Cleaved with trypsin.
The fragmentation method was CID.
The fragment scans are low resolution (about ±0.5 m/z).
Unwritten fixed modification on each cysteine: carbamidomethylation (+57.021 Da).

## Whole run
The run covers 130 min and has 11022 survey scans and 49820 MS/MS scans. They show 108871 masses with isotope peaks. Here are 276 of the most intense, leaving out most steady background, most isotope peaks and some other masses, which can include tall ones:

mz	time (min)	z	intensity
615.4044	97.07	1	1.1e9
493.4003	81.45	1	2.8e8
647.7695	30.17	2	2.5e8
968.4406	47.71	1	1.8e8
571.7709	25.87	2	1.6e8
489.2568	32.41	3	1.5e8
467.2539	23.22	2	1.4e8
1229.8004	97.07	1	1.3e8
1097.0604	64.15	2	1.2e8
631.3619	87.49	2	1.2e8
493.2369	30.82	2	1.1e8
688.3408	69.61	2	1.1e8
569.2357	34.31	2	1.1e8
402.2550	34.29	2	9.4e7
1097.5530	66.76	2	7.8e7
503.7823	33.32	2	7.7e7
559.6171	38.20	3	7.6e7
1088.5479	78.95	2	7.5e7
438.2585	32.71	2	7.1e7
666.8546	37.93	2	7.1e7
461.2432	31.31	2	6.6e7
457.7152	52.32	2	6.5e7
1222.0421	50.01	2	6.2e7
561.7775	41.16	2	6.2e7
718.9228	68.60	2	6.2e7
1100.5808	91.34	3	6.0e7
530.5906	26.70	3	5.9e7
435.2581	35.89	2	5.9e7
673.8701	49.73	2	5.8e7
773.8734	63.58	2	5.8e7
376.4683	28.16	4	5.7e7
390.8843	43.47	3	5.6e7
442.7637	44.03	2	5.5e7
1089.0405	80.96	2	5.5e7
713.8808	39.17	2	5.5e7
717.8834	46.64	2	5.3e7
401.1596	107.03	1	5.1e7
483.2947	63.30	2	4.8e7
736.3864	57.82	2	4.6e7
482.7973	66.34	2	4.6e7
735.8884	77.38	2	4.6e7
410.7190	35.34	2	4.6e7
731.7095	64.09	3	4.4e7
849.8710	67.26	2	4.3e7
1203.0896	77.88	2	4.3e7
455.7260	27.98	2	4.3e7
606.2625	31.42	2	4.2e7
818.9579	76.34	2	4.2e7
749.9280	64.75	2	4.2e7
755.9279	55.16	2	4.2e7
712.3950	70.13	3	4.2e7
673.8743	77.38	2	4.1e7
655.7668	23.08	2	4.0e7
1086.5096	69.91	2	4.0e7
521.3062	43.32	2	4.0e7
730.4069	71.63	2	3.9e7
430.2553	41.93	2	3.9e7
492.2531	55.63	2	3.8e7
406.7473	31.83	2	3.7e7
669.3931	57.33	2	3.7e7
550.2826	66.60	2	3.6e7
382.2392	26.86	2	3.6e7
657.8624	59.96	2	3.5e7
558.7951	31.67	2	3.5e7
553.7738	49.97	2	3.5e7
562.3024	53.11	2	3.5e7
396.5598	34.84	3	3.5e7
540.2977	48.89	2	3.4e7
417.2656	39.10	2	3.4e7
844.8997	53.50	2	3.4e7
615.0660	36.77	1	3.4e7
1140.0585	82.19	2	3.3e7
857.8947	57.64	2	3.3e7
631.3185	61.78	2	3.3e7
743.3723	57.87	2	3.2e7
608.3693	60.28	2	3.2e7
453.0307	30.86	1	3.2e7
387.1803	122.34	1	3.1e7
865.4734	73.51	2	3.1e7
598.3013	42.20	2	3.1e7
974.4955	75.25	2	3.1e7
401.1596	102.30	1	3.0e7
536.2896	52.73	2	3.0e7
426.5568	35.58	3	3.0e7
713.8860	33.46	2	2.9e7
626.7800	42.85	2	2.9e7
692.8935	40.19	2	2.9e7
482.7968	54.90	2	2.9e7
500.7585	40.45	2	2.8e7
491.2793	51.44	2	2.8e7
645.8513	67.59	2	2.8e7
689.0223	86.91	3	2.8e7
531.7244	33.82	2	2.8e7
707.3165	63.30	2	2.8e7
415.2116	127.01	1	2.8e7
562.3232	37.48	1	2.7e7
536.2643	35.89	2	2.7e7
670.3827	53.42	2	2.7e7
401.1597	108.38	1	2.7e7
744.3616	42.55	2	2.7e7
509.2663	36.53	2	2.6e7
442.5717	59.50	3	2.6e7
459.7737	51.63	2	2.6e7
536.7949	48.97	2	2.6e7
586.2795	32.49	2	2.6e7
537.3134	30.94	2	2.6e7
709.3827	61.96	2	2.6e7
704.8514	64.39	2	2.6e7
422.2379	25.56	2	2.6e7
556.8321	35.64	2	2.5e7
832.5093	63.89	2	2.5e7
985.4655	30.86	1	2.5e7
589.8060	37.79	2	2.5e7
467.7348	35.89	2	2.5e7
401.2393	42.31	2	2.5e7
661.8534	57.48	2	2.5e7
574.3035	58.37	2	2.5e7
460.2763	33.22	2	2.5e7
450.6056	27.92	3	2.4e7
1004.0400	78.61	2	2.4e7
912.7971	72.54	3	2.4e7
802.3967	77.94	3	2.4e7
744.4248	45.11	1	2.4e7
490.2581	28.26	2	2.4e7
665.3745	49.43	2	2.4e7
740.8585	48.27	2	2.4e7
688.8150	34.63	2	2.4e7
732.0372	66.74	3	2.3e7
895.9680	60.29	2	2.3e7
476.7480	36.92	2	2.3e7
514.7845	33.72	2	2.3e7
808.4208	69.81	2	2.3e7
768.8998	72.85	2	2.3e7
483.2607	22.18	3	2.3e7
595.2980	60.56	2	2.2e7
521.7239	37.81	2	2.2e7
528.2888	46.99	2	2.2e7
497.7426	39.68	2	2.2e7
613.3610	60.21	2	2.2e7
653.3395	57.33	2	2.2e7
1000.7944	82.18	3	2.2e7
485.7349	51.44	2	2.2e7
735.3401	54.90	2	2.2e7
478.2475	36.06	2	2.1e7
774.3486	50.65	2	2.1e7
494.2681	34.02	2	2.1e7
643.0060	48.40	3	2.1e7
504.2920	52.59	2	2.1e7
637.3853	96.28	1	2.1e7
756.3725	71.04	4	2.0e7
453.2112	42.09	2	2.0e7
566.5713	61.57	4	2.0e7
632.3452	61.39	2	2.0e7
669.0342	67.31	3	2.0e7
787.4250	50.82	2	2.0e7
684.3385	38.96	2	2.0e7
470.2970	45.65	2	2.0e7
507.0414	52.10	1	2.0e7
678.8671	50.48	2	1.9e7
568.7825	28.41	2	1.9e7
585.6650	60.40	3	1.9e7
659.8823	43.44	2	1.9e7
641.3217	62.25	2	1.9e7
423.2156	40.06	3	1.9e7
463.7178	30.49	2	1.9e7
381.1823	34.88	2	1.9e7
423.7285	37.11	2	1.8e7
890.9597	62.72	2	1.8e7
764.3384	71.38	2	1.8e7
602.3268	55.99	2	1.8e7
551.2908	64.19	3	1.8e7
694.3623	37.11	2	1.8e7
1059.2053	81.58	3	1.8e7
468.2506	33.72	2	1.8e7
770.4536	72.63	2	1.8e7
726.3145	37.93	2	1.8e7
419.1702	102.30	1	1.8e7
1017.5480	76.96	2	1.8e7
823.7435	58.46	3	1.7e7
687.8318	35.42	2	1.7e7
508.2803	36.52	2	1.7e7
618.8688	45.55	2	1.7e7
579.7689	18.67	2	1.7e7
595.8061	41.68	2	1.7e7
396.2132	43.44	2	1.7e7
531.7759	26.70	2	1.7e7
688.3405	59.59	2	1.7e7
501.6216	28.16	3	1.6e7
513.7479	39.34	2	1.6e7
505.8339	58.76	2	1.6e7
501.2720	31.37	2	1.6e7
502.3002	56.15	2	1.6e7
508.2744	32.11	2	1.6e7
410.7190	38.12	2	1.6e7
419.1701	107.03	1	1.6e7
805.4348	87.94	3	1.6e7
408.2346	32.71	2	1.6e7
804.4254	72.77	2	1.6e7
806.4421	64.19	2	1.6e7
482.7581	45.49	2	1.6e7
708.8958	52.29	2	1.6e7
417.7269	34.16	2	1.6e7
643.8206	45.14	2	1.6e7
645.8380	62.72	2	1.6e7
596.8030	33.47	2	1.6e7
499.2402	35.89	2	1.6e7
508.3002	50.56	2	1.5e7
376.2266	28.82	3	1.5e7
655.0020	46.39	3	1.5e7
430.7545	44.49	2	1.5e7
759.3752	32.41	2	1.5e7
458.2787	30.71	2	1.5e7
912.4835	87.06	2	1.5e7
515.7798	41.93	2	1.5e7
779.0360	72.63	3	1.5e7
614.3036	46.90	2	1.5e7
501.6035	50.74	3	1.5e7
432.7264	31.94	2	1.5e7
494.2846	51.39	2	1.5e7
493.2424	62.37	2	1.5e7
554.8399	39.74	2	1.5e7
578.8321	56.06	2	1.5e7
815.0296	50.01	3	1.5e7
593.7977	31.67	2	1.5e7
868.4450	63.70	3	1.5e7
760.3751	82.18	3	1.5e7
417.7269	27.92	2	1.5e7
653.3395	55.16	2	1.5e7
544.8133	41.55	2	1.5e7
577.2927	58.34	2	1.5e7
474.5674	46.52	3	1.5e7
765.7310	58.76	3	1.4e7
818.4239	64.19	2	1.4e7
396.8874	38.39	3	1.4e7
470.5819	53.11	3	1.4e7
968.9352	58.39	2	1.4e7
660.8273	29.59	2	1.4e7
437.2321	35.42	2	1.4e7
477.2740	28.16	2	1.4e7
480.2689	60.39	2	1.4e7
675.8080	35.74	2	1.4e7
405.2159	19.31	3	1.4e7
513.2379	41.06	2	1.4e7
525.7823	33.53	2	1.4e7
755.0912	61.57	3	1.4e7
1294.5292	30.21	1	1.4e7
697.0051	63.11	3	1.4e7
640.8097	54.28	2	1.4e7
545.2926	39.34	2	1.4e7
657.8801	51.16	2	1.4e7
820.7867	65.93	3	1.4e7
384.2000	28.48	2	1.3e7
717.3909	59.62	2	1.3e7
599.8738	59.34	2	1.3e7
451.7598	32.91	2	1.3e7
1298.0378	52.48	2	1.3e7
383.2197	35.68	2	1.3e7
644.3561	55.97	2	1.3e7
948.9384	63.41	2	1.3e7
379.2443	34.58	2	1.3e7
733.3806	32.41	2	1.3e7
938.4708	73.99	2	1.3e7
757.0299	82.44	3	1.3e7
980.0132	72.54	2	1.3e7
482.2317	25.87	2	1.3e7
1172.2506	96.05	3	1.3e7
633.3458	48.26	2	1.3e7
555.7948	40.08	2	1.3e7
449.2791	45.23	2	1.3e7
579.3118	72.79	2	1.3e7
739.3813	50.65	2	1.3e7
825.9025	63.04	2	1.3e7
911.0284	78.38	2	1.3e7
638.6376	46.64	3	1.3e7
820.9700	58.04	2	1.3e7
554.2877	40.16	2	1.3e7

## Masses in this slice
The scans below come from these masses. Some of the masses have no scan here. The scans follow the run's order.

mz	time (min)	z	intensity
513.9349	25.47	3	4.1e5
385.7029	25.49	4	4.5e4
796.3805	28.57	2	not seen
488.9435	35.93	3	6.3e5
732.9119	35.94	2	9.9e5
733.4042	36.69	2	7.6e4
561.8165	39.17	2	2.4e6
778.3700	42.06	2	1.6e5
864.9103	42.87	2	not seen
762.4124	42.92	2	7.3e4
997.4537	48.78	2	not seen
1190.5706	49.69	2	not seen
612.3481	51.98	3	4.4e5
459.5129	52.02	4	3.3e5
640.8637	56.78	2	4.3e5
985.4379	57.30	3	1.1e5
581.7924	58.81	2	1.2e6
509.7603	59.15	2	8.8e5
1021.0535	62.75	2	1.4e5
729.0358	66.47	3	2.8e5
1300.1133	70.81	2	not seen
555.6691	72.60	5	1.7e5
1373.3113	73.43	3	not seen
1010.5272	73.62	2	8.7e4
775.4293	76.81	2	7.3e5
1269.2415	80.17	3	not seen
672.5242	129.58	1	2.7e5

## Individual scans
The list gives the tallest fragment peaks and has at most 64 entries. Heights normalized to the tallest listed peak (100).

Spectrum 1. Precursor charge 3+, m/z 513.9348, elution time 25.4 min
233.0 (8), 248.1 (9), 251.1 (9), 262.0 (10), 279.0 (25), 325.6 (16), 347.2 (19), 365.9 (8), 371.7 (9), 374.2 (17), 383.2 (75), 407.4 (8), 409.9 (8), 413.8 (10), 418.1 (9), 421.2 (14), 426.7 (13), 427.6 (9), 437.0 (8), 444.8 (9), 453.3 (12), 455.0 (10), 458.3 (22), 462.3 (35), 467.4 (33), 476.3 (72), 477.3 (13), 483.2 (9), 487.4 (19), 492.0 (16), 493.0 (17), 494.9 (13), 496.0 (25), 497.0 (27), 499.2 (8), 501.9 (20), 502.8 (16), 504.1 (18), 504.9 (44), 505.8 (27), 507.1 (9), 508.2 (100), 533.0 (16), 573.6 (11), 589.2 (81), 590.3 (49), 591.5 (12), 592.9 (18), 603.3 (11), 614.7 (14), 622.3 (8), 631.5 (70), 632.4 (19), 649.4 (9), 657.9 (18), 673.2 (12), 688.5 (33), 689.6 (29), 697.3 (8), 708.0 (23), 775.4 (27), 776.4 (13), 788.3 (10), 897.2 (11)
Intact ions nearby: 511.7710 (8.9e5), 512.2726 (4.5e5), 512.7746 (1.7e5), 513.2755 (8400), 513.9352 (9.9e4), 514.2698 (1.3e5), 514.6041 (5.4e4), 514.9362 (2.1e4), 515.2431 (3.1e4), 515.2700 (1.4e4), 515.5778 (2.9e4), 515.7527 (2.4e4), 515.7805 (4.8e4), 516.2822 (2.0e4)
Fragment assignments:
248.1	y2
251.1	a2
279.0	b2
325.6	b5(2+)
347.2	y3
383.2	b6(2+)
426.7	b7(2+)
467.4	b8-H2O(2+)
476.3	y4 or b8(2+)
508.2	p-H2O(3+)
533.0	b9(2+)
589.2	y5
631.5	y11(2+)
697.3	b12(2+)
775.4	y7
776.4	y7+i
Candidate: YDKKDDSVLEVTK (confidence 0.99)

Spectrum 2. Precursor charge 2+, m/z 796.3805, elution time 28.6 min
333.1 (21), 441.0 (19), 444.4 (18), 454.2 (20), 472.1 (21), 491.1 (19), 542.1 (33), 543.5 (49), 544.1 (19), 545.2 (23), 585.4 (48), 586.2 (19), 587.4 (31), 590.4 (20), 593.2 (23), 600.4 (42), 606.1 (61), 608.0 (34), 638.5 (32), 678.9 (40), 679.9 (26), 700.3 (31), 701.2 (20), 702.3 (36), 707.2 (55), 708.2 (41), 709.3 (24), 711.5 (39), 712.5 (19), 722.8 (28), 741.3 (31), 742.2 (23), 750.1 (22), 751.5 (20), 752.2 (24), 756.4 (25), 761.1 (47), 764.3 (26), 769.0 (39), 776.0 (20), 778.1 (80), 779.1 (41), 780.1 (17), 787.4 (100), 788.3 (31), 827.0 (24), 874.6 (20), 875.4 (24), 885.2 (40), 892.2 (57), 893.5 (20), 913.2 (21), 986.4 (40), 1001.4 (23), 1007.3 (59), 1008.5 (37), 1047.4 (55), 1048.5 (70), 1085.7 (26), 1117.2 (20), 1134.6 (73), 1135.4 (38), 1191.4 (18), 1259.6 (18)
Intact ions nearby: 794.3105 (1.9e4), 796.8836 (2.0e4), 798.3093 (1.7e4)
Fragment assignments:
333.1	y3
454.2	b5-H2O
472.1	b5
491.1	y5
606.1	y6
700.3	b7
707.2	y7
711.5	y14(2+)
787.4	p-H2O(2+)
885.2	b9
892.2	y9
986.4	b10
1007.3	y10
1008.5	y10+i
1191.4	y12
Candidate: AVETALDGQTDSASAR (confidence 0.99)

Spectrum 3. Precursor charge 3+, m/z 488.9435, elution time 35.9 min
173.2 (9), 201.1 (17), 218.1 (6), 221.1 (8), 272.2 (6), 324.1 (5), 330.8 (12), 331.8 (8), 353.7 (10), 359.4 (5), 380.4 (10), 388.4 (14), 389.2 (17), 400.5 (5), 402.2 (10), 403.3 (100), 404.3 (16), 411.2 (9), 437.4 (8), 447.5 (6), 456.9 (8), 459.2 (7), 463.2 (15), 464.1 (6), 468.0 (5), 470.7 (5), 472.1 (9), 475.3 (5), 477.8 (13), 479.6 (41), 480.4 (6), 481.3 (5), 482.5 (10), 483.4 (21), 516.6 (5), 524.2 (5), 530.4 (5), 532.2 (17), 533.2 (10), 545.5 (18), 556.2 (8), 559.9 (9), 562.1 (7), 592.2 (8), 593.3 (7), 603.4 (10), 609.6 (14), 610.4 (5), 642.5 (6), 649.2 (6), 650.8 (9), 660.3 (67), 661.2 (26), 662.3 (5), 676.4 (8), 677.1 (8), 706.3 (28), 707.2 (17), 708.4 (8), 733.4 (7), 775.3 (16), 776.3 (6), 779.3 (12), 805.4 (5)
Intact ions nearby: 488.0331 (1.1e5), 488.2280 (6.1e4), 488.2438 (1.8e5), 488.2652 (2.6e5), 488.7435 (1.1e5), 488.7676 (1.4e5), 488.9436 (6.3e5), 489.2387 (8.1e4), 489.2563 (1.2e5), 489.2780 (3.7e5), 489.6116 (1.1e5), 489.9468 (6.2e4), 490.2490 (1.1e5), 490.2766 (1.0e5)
Fragment assignments:
330.8	y6(2+)
353.7	b6(2+)
380.4	y7(2+)
403.3	b7(2+)
437.4	y8(2+)
463.2	b4
464.1	b4+i
524.2	b9(2+)
532.2	y5
559.9	b10(2+)
592.2	b5
603.4	b11(2+)
650.8	b12-H2O(2+)
660.3	y6
661.2	y6+i
706.3	b6
805.4	b7
Candidate: HIVLENVQNASLK (confidence 0.99)

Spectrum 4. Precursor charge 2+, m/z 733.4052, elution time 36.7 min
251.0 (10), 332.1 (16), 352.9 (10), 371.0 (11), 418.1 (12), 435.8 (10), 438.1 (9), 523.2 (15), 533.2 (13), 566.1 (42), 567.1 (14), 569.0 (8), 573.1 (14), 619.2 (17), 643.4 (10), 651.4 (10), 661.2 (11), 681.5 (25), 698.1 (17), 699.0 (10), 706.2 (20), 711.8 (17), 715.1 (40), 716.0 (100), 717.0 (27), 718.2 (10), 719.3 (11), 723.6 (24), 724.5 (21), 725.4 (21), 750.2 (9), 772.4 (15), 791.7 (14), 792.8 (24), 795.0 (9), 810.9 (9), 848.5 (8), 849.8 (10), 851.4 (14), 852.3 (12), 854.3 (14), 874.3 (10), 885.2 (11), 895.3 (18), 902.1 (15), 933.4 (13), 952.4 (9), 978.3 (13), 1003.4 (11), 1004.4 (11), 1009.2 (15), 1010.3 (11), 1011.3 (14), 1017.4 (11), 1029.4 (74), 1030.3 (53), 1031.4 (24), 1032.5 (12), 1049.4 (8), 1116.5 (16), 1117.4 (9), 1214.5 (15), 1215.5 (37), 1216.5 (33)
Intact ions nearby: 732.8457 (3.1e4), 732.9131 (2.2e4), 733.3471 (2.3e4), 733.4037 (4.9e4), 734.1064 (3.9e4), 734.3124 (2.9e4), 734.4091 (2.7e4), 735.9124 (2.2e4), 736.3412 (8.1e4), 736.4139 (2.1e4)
Fragment assignments:
251.0	b2
332.1	b3-H2O
418.1	y4
533.2	y5
661.2	y6
706.2	b6
874.3	y8
933.4	b8
1003.4	y9
1116.5	y10
1117.4	y10+i
1215.5	y11
1216.5	y11+i
Candidate: HIVLENVQN[Deamidated]ASLK (confidence 0.95)

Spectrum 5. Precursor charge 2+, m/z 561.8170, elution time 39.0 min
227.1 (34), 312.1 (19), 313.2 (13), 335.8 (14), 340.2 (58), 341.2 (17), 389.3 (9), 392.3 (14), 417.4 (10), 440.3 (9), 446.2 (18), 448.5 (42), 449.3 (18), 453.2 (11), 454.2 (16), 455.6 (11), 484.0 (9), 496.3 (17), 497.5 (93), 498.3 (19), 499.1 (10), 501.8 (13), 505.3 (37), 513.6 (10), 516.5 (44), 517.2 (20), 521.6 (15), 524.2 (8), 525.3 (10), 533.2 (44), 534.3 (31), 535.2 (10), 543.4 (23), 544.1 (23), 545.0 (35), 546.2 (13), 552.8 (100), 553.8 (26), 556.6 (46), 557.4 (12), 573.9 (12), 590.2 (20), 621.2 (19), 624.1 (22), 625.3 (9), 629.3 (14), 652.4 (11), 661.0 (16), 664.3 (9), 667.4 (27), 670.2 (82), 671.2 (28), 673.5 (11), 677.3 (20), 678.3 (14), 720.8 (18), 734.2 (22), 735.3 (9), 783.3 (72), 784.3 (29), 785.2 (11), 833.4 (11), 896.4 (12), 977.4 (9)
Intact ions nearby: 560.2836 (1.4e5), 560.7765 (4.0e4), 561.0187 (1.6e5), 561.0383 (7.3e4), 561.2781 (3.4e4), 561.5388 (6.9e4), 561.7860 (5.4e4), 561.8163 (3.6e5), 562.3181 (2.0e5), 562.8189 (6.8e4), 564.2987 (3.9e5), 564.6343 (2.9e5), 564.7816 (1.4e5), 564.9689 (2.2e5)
Fragment assignments:
227.1	b2
312.1	a3
335.8	y7(2+)
340.2	b3
392.3	y8(2+)
446.2	y5
448.5	y9(2+)
453.2	b4
505.3	y10(2+)
533.2	y6
552.8	p-H2O(2+)
590.2	b5
670.2	y7
671.2	y7+i
677.3	b6
734.2	b7
735.3	b7+i
783.3	y8
784.3	y8+i
896.4	y9
Candidate: [Acetyl]-ALILHSGAGNK (confidence 0.99)

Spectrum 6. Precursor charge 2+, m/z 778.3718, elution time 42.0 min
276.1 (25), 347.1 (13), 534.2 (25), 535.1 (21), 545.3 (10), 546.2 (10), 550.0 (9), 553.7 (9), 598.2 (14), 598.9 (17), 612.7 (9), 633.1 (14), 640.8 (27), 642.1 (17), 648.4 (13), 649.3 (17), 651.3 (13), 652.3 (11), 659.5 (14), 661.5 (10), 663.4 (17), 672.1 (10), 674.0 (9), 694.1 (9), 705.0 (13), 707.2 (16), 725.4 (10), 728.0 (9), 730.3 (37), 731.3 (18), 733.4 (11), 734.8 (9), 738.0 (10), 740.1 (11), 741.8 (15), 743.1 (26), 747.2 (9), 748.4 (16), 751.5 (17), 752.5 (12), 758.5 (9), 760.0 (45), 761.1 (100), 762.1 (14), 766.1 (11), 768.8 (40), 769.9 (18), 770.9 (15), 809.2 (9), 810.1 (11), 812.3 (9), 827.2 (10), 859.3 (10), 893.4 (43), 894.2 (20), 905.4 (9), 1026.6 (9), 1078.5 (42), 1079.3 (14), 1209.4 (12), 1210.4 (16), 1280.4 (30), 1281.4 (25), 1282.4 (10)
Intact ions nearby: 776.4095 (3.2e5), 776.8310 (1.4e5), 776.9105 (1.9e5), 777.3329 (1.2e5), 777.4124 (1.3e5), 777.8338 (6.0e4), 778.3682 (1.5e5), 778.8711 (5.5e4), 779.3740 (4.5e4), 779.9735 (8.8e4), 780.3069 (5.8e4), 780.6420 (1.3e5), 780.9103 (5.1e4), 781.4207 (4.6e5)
Fragment assignments:
276.1	b2
347.1	b3
535.1	b5
545.3	y5
640.8	y12(2+)
663.4	b6
705.0	y13(2+)
730.3	y7
731.3	y7+i
809.2	b7-NH3
893.4	y8
894.2	y8+i
1078.5	y10
1079.3	y10+i
1209.4	y11
1280.4	y12
1281.4	y12+i
Candidate: FQAMGQYGQGELAR (confidence 0.99)

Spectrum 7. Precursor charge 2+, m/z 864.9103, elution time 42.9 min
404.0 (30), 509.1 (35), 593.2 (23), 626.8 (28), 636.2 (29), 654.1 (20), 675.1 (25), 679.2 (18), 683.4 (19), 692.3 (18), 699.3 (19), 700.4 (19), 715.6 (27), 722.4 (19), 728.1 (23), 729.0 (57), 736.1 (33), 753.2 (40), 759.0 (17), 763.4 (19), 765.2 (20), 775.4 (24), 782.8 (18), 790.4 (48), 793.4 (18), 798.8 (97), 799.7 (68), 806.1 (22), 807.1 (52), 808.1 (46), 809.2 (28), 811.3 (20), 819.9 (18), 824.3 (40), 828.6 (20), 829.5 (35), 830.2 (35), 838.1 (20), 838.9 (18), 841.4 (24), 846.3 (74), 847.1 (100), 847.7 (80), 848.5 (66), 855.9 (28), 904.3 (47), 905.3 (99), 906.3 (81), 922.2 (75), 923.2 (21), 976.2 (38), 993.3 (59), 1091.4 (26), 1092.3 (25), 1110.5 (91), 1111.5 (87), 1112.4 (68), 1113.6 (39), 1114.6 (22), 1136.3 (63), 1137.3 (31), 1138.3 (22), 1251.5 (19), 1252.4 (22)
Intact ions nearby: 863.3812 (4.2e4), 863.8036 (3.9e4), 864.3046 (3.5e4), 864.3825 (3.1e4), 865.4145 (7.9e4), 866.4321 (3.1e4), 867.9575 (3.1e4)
Fragment assignments:
509.1	y4
753.2	b7
824.3	b8
855.9	p-H2O(2+)
905.3	y8
976.2	y9
1091.4	y10
Candidate: LPALQDDAPPSDNYGR (confidence 0.90)

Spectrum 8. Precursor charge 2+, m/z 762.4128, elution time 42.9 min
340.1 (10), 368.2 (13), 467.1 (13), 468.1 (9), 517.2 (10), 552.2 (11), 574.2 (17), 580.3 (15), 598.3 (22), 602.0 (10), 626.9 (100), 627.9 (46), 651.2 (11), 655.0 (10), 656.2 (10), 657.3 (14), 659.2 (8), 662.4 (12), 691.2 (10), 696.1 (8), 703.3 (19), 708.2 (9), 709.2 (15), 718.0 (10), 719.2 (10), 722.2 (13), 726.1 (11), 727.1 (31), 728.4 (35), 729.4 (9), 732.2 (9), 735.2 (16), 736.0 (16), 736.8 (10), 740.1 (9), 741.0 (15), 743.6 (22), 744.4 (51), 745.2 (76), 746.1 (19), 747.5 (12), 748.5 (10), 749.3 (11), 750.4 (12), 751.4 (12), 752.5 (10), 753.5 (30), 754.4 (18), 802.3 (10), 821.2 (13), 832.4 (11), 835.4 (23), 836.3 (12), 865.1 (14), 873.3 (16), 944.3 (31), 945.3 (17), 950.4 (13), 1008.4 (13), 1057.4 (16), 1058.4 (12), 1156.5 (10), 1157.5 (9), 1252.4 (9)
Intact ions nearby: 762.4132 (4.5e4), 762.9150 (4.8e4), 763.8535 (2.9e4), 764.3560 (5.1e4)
Fragment assignments:
340.1	a5
368.2	b5
467.1	b6
517.2	y6
552.2	a7
574.2	y7
580.3	b7
651.2	b8
703.3	y8
753.5	p-H2O(2+)
802.3	y9
873.3	y10
944.3	y11
945.3	y11+i
950.4	b11
1057.4	y12
1058.4	y12+i
1156.5	y13
Candidate: PGGGVVIAAVEGGGNAAK (confidence 0.99)

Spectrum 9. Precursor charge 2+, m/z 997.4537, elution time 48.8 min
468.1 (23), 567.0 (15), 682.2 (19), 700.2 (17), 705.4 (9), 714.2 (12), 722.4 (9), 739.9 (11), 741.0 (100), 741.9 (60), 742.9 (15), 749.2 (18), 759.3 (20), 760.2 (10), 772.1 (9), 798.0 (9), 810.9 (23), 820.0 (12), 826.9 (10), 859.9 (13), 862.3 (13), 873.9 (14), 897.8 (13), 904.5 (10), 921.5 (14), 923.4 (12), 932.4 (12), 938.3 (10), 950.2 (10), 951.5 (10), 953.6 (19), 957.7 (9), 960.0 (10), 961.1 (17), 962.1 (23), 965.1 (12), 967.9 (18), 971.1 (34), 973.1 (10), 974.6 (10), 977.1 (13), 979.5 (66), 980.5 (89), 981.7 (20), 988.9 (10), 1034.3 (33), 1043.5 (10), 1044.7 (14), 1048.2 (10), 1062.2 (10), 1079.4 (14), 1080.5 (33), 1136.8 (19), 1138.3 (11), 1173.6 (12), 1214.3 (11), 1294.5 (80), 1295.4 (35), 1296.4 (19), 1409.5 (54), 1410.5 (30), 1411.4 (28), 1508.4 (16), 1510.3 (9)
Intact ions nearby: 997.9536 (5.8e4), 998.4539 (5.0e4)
Fragment assignments:
468.1	b5-H2O
682.2	b7-H2O
700.2	b7
705.4	y12(2+)
749.2	y6
862.3	y7
1034.3	y9
1294.5	y11
1295.4	y11+i
1409.5	y12
1410.5	y12+i
1508.4	y13
Candidate: EAGVEVDPYGDLNTETER (confidence 0.99)

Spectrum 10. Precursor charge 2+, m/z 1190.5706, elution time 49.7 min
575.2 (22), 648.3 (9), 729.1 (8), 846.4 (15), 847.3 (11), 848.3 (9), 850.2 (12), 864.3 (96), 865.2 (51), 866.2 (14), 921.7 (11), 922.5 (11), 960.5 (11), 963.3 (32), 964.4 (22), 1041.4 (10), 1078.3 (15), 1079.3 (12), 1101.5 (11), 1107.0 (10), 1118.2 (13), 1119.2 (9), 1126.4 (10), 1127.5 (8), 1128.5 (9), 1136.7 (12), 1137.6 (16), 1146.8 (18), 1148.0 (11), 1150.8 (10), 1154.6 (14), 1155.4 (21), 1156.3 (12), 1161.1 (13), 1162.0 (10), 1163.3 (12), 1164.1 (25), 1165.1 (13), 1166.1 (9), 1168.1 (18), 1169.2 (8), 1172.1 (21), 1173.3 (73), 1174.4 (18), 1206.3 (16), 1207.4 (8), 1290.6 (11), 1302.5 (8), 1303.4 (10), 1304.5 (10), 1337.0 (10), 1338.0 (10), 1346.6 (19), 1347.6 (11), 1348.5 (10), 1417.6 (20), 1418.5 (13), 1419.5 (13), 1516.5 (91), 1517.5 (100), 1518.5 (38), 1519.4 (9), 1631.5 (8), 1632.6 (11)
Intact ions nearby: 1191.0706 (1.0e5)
Fragment assignments:
575.2	y6
648.3	b5
850.2	y8
864.3	b7
865.2	b7+i
963.3	y9
964.4	y9+i
1078.3	y10
1079.3	y10+i
1126.4	y20(2+)
1290.6	y12
1302.5	b11
1417.6	b12
1418.5	b12+i
1419.5	y13
1516.5	y14
1517.5	y14+i
1631.5	y15
Candidate: KYEVQTDPEVLDLCDTAAGQK (confidence 0.99)

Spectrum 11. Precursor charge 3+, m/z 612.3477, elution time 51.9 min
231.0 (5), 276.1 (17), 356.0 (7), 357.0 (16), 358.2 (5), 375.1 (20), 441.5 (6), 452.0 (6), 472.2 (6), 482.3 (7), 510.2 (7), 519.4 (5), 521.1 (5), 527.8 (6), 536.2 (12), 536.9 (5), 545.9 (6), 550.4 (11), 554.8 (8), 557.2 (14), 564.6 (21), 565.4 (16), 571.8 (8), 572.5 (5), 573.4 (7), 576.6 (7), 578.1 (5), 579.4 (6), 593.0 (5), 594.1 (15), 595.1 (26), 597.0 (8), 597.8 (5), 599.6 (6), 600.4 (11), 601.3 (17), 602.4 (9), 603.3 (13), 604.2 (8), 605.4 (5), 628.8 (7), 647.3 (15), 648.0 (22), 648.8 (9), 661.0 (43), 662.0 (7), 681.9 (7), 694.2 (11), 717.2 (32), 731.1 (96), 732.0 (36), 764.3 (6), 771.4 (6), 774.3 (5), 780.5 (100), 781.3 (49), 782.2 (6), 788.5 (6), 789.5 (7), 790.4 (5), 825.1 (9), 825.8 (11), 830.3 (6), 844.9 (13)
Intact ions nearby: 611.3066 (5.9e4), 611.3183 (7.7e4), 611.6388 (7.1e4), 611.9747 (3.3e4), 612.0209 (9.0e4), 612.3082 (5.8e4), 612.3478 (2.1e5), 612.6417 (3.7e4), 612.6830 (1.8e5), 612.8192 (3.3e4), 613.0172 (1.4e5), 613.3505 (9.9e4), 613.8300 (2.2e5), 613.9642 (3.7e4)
Fragment assignments:
276.1	b2
375.1	b3
536.2	y9(2+)
600.4	y5
601.3	y10(2+)
731.1	y12(2+)
764.3	b6
780.5	y13(2+)
788.5	b13(2+)
830.3	y7
844.9	b14(2+) or y14(2+)
Candidate: FKVPYELKDDQVLIK (confidence 0.99)

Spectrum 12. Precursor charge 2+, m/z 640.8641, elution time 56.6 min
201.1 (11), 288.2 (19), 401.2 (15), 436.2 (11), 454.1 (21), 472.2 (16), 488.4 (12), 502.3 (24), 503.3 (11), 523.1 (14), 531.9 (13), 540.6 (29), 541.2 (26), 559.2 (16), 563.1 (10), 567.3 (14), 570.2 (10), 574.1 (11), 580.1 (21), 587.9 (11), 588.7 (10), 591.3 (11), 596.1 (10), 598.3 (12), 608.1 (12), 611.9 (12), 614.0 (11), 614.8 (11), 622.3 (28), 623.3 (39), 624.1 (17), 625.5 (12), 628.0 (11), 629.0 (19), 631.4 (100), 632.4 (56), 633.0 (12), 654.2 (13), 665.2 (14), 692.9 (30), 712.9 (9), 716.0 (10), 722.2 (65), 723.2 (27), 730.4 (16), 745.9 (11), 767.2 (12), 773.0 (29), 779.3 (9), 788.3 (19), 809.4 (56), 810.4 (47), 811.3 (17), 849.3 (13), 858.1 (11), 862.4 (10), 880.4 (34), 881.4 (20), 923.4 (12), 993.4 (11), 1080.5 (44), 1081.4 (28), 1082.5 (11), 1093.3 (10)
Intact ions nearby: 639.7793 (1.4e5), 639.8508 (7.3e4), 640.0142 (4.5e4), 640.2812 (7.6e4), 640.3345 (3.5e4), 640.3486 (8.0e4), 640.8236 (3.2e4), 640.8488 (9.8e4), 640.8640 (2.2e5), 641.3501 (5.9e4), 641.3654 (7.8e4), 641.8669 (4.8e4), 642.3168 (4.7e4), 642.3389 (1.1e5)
Fragment assignments:
201.1	b2
288.2	b3 or y2
401.2	b4 or y3
454.1	b5-H2O
472.2	b5
502.3	y4
503.3	y4+i
541.2	b6-H2O
559.2	b6
598.3	b7-H2O
631.4	p-H2O(2+)
665.2	y5
779.3	b8
809.4	y7
862.4	b9-H2O
880.4	y8 or b9
993.4	b10 or y9
1080.5	y10
1081.4	y10+i
Candidate: TVSLASGYTLLR (confidence 0.99)

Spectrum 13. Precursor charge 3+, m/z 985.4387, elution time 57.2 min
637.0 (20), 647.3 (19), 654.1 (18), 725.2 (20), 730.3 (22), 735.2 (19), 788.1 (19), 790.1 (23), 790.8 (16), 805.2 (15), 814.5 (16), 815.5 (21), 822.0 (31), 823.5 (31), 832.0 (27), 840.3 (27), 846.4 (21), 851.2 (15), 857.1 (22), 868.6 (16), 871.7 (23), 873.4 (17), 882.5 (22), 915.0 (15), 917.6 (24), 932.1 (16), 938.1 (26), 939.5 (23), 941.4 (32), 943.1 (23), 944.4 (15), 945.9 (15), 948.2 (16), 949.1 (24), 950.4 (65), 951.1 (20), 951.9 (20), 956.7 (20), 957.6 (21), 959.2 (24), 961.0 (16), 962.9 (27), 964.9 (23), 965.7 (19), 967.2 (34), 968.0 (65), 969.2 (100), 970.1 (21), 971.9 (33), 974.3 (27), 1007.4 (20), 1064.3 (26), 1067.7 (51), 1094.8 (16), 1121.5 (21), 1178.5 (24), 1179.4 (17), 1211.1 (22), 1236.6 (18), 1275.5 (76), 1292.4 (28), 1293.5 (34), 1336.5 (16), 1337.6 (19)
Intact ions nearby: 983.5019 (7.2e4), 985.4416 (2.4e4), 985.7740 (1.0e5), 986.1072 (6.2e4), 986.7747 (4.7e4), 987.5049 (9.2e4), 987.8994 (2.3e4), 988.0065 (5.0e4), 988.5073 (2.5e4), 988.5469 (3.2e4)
Fragment assignments:
735.2	y7
805.2	y8-NH3
822.0	y8
945.9	b18(2+)
950.4	y10
974.3	b19(2+)
1007.4	y11
1064.3	y12
1121.5	y13
1178.5	y14
1179.4	y14+i
1275.5	b26(2+)
1292.4	y16
Candidate: APDTFWQHDMFASQGGGGGGGASSIETGTK (confidence 0.90)

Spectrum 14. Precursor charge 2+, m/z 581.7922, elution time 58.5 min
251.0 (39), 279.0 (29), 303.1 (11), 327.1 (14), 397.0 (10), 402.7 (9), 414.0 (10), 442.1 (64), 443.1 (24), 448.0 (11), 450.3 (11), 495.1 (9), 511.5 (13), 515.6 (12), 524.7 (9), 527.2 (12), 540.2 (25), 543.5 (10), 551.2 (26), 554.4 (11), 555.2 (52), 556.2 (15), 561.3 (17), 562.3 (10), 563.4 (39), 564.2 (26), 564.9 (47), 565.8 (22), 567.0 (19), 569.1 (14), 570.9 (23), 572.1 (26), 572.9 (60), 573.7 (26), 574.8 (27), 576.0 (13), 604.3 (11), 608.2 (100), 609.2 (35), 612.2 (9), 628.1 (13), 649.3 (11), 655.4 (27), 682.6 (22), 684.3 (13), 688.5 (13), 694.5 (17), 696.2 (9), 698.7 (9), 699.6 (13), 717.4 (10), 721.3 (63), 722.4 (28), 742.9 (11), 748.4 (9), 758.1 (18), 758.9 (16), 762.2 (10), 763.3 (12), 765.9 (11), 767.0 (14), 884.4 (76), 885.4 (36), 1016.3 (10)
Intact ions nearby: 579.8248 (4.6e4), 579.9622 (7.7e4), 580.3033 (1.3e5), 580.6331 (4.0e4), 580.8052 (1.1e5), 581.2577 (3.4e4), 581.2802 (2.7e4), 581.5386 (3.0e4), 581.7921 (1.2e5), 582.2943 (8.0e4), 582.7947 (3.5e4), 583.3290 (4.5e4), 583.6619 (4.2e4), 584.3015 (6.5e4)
Fragment assignments:
251.0	a2
279.0	b2
303.1	y3
414.0	a3
442.1	b3
443.1	b3+i
450.3	y4
527.2	a4
551.2	y5
555.2	b4
556.2	b4+i
572.9	p-H2O(2+)
608.2	y6
609.2	y6+i
612.2	b5
721.3	y7
722.4	y7+i
884.4	y8
885.4	y8+i
Candidate: DYYLGTFGVK (confidence 0.99)

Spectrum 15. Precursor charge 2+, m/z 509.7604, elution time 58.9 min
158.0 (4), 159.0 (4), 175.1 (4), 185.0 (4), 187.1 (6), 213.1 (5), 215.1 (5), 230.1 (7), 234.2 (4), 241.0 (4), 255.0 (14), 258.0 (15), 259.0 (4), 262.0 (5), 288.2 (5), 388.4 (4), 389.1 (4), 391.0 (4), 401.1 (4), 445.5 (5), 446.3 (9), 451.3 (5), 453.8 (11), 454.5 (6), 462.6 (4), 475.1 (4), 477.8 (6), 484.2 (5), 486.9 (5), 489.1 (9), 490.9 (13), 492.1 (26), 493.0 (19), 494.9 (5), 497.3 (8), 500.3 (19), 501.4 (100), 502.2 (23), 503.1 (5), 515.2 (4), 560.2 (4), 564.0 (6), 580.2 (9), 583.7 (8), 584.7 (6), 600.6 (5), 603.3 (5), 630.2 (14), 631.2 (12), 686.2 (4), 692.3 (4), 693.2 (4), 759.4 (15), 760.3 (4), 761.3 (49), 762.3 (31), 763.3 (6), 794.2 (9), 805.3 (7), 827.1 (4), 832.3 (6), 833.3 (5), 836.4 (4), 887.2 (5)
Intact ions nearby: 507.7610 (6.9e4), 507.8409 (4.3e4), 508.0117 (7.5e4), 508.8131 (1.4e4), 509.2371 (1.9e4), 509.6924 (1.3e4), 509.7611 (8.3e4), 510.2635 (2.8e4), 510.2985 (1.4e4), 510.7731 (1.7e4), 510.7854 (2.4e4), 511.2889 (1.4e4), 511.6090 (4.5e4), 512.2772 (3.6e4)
Fragment assignments:
158.0	y1-NH3
175.1	y1
230.1	a2
258.0	b2
288.2	y2
389.1	b3
401.1	y3
515.2	y4
630.2	y5
761.3	y6
762.3	y6+i
832.3	y7
Candidate: WAMDNLLR (confidence 0.99)

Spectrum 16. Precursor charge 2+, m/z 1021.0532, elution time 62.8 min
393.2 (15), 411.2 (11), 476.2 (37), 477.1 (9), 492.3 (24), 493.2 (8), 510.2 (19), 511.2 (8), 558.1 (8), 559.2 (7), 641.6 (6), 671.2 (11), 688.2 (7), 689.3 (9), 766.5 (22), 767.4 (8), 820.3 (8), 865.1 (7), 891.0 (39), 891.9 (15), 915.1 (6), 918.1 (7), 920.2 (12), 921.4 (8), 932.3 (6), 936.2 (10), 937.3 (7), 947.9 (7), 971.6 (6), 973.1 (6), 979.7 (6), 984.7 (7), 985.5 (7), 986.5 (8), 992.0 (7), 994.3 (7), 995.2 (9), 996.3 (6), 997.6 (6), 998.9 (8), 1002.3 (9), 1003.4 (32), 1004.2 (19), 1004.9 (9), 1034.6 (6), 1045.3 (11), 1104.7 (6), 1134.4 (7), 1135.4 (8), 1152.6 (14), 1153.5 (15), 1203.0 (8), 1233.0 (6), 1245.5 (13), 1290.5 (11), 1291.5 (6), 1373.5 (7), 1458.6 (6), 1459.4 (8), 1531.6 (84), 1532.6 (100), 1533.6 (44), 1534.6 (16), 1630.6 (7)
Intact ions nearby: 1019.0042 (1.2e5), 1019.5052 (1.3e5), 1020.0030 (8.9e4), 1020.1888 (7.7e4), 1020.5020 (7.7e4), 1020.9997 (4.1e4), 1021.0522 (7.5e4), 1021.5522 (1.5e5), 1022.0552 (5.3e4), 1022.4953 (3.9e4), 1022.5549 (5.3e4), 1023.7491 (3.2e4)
Fragment assignments:
393.2	b4-H2O
411.2	b4
492.3	b5-H2O
493.2	b5-H2O+i
510.2	b5
511.2	b5+i
671.2	y6-NH3
688.2	y6
766.5	y14(2+)
920.2	y8
971.6	y18(2+)
1134.4	y10
1531.6	y14
1630.6	y15
Candidate: VPITVPSNVTLTMEGQNLK (confidence 0.90)

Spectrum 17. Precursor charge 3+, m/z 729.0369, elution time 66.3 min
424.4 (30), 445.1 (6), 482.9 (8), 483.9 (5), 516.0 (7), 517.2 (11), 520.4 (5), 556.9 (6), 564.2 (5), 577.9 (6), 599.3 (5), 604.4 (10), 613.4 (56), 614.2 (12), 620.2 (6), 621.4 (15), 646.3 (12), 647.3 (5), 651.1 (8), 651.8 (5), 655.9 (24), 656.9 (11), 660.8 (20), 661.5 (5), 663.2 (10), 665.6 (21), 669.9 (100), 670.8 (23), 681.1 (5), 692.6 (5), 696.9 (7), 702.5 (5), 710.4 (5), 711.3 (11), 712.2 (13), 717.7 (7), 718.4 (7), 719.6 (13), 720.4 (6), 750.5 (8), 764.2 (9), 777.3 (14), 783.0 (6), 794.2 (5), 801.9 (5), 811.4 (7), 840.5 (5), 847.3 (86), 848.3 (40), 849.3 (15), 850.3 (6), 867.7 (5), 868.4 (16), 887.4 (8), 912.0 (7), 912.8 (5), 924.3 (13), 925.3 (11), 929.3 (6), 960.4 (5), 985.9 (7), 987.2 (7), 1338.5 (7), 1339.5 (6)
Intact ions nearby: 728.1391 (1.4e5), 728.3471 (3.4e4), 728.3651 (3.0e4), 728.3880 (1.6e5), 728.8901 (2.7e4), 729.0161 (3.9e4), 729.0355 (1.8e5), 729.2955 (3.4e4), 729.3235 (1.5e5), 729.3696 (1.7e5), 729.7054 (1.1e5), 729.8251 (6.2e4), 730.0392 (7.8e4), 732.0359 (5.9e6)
Fragment assignments:
424.4	y7(2+)
520.4	b9(2+)
564.2	y4
577.9	b10(2+)
604.4	b11-H2O(2+) or y5-NH3
613.4	b11(2+)
621.4	y5
660.8	b12-H2O(2+)
669.9	b12(2+)
696.9	y12(2+)
718.4	b13(2+)
750.5	y6
783.0	b14(2+)
811.4	b15(2+)
847.3	y7
848.3	y7+i
960.4	y8
Candidate: LPSQHETFVDALPEGFLER (confidence 0.99)

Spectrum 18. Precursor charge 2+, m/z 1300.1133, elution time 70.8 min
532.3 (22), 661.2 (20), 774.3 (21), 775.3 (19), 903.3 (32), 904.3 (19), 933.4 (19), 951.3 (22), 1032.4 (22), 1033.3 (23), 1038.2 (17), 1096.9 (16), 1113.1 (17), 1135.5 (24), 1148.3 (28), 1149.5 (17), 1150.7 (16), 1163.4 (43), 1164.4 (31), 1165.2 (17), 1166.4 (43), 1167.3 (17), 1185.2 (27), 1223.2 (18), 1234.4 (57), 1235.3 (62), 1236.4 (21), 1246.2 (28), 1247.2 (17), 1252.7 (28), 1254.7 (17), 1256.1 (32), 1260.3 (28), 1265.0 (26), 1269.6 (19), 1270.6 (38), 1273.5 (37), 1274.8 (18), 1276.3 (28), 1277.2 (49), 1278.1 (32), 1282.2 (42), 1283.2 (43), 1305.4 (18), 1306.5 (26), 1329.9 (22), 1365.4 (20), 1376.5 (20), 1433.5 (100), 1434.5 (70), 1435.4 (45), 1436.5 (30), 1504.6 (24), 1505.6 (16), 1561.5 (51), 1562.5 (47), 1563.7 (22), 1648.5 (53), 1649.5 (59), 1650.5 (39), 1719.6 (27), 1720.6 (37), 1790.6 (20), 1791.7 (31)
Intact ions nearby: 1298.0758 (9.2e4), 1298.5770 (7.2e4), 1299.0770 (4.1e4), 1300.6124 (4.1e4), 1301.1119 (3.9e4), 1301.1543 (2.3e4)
Fragment assignments:
661.2	y5
774.3	y6
903.3	y7
904.3	y7+i
933.4	b9-H2O
951.3	b9
1032.4	y8
1038.2	b10
1135.5	y22(2+)
1148.3	b12-H2O
1149.5	b12-H2O+i
1163.4	y9
1164.4	y9+i
1166.4	b12
1167.3	b12+i
1234.4	y10
1305.4	y11
1365.4	b15
1376.5	y12
1433.5	y13
1434.5	y13+i
1504.6	y14
1505.6	y14+i
1561.5	y15
1562.5	y15+i
1648.5	y16
1649.5	y16+i
1719.6	y17
1790.6	y18
Candidate: MVVSTYQAASGAGAAAMEELEQQTR (confidence 0.99)

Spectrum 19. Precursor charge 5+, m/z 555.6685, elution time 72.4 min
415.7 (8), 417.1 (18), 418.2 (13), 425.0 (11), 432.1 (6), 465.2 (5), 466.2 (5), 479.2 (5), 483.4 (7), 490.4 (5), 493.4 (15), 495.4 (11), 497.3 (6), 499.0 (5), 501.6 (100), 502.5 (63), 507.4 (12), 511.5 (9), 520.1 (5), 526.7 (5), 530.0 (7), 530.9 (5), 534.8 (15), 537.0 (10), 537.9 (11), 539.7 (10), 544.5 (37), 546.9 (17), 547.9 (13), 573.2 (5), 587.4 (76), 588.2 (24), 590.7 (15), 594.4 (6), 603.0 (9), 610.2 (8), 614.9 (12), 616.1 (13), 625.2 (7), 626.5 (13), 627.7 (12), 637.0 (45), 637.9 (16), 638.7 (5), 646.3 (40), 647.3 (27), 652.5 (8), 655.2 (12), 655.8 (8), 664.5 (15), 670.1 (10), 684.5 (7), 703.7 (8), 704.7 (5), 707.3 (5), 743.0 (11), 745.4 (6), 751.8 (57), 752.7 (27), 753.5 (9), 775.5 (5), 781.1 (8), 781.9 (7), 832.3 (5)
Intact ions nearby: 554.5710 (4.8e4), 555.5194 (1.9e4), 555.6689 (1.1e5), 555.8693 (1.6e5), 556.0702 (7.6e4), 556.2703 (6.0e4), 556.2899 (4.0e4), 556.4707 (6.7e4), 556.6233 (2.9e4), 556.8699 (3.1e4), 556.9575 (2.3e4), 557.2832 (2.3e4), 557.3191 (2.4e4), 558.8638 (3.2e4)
Fragment assignments: nothing assigned
Candidate: no reliable match

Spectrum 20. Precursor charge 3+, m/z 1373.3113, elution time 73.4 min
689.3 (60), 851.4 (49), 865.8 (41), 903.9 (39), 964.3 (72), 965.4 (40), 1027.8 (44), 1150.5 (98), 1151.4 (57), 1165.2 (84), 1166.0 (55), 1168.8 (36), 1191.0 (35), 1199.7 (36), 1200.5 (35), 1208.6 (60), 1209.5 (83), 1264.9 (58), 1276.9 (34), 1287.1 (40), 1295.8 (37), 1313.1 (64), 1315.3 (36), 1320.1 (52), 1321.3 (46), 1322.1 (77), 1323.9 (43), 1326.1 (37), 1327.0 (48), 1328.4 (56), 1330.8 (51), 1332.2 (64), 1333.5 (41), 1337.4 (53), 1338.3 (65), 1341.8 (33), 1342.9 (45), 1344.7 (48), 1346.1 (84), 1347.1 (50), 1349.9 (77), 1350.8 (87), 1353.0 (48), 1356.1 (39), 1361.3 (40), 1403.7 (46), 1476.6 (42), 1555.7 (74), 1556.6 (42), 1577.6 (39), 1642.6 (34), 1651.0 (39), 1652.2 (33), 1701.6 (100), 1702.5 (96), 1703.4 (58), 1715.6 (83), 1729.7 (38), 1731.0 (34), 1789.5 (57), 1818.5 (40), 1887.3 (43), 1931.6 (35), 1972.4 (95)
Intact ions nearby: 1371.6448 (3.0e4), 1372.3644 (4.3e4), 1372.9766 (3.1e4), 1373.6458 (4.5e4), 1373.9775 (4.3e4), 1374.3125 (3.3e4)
Fragment assignments:
689.3	y7
964.3	y9
965.4	y9+i
1150.5	y10
1151.4	y10+i
1165.2	b22(2+)
1200.5	y22(2+)
1208.6	b23(2+)
1264.9	y23(2+)
1322.1	b25(2+)
1577.6	b29(2+)
1651.0	b30(2+)
1701.6	y15
1702.5	y15+i
1887.3	b35(2+)
1972.4	b37(2+)
Candidate: AYASNMGGYKNEGFVEVLAAQQSPENPNWFQGTADAVR picked at isotope +1 (confidence 0.50) / AYASNMGGYKNEGFVEVLAAQQSPENPDWFQGTADAVR (confidence 0.35)
More than one peptide fits the precursor and some of the fragments.

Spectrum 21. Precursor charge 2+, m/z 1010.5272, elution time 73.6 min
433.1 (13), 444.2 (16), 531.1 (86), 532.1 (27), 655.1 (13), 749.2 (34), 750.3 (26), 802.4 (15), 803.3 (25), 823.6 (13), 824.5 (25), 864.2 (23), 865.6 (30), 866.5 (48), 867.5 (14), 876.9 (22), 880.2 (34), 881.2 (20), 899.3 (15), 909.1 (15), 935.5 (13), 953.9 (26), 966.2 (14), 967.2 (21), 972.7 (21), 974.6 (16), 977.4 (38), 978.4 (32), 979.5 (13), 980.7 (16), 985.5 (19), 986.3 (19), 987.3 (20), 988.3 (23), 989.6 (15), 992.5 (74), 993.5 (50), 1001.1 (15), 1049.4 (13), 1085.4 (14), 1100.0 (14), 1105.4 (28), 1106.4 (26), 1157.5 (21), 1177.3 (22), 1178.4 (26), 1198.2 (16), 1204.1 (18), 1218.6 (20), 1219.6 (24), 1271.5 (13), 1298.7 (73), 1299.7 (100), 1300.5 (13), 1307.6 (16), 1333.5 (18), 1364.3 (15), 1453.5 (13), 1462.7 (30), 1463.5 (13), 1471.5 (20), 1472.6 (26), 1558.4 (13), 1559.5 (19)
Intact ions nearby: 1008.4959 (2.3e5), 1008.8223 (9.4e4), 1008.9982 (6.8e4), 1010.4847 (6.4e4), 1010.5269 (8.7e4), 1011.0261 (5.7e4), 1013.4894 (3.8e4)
Fragment assignments:
433.1	y4-NH3
531.1	y5-H2O
532.1	y5-H2O+i
749.2	y7
802.4	b7
864.2	y8
880.2	b16(2+)
953.9	y17(2+)
977.4	y9
1105.4	y10
1218.6	y11
1271.5	b11
1333.5	y12
1453.5	b13-H2O
1462.7	y13
1471.5	b13
Candidate: LMEAIEDLKLDSIVMGSR (confidence 0.99)

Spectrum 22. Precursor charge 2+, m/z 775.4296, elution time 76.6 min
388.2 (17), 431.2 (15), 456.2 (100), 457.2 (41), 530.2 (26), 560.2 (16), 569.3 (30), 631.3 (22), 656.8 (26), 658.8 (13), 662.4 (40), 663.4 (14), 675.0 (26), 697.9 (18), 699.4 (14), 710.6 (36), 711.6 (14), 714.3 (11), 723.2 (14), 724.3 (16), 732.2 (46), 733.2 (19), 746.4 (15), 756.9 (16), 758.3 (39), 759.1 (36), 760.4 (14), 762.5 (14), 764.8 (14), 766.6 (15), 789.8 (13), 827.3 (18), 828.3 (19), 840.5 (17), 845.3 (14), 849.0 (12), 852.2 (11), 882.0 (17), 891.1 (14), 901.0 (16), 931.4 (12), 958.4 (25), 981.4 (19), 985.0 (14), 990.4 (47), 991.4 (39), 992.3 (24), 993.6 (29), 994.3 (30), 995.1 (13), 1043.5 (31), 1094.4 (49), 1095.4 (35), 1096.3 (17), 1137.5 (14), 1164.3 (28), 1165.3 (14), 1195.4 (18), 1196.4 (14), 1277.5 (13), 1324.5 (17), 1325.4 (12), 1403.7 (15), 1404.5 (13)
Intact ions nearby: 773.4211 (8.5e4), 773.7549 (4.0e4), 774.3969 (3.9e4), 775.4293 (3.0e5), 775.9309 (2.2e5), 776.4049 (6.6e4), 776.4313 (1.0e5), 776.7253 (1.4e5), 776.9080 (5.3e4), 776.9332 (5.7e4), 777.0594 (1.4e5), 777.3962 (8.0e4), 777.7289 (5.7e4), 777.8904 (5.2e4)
Fragment assignments:
456.2	y4
457.2	y4+i
560.2	b5
569.3	y5
662.4	y11(2+)
723.2	b6
766.6	p-H2O(2+)
827.3	y7
852.2	b7
981.4	b8
990.4	y8
1094.4	b9
1095.4	b9+i
1137.5	y9
1403.7	b12
Candidate: LLEGFYEELPLVK (confidence 0.99)

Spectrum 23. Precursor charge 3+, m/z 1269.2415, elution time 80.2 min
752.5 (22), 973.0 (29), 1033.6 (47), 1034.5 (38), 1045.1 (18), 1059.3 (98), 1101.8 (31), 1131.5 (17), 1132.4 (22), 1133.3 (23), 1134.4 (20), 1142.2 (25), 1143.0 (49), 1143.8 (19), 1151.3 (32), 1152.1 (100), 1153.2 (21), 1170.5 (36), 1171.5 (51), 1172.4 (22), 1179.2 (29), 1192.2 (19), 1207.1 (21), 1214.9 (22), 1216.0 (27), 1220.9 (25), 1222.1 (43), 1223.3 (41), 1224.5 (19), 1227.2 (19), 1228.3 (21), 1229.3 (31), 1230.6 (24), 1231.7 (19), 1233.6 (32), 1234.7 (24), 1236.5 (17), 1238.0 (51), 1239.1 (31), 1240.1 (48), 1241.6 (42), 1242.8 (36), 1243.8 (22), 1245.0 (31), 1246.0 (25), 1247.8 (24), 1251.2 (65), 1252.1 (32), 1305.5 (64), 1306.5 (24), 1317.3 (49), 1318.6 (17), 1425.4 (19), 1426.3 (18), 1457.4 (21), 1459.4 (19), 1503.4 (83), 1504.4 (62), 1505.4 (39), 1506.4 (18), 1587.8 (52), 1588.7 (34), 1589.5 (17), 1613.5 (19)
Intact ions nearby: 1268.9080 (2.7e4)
Fragment assignments:
752.5	y12(2+)
1101.8	y18(2+) or b20(2+)
1131.5	b9
1222.1	y21(2+)
1247.8	b23-H2O(2+)
1305.5	b11
1306.5	b11+i
Candidate: LEFEQSHFLSSGSPGN[Deamidated]GQWIVPITFCCGSYENR picked at isotope +1 (confidence 0.40)

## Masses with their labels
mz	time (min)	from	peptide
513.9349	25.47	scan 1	YDKKDDSVLEVTK
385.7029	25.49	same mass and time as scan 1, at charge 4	YDKKDDSVLEVTK
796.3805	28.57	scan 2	AVETALDGQTDSASAR
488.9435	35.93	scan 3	HIVLENVQNASLK
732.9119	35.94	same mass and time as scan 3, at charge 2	HIVLENVQNASLK
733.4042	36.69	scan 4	HIVLENVQN[Deamidated]ASLK
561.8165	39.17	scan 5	[Acetyl]-ALILHSGAGNK
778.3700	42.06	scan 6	FQAMGQYGQGELAR
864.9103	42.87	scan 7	LPALQDDAPPSDNYGR
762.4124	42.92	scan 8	PGGGVVIAAVEGGGNAAK
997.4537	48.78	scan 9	EAGVEVDPYGDLNTETER
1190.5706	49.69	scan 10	KYEVQTDPEVLDLCDTAAGQK
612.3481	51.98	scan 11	FKVPYELKDDQVLIK
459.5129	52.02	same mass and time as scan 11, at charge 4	FKVPYELKDDQVLIK
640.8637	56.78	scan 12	TVSLASGYTLLR
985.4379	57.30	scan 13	APDTFWQHDMFASQGGGGGGGASSIETGTK
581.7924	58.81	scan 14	DYYLGTFGVK
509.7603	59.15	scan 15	WAMDNLLR
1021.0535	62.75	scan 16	VPITVPSNVTLTMEGQNLK
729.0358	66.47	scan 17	LPSQHETFVDALPEGFLER
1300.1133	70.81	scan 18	MVVSTYQAASGAGAAAMEELEQQTR
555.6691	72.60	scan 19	unassigned
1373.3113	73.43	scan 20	AYASNMGGYKNEGFVEVLAAQQSPENPNWFQGTADAVR picked at isotope +1 (uncertain)
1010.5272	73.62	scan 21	LMEAIEDLKLDSIVMGSR
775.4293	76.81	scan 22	LLEGFYEELPLVK
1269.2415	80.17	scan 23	LEFEQSHFLSSGSPGN[Deamidated]GQWIVPITFCCGSYENR picked at isotope +1 (only a guess)
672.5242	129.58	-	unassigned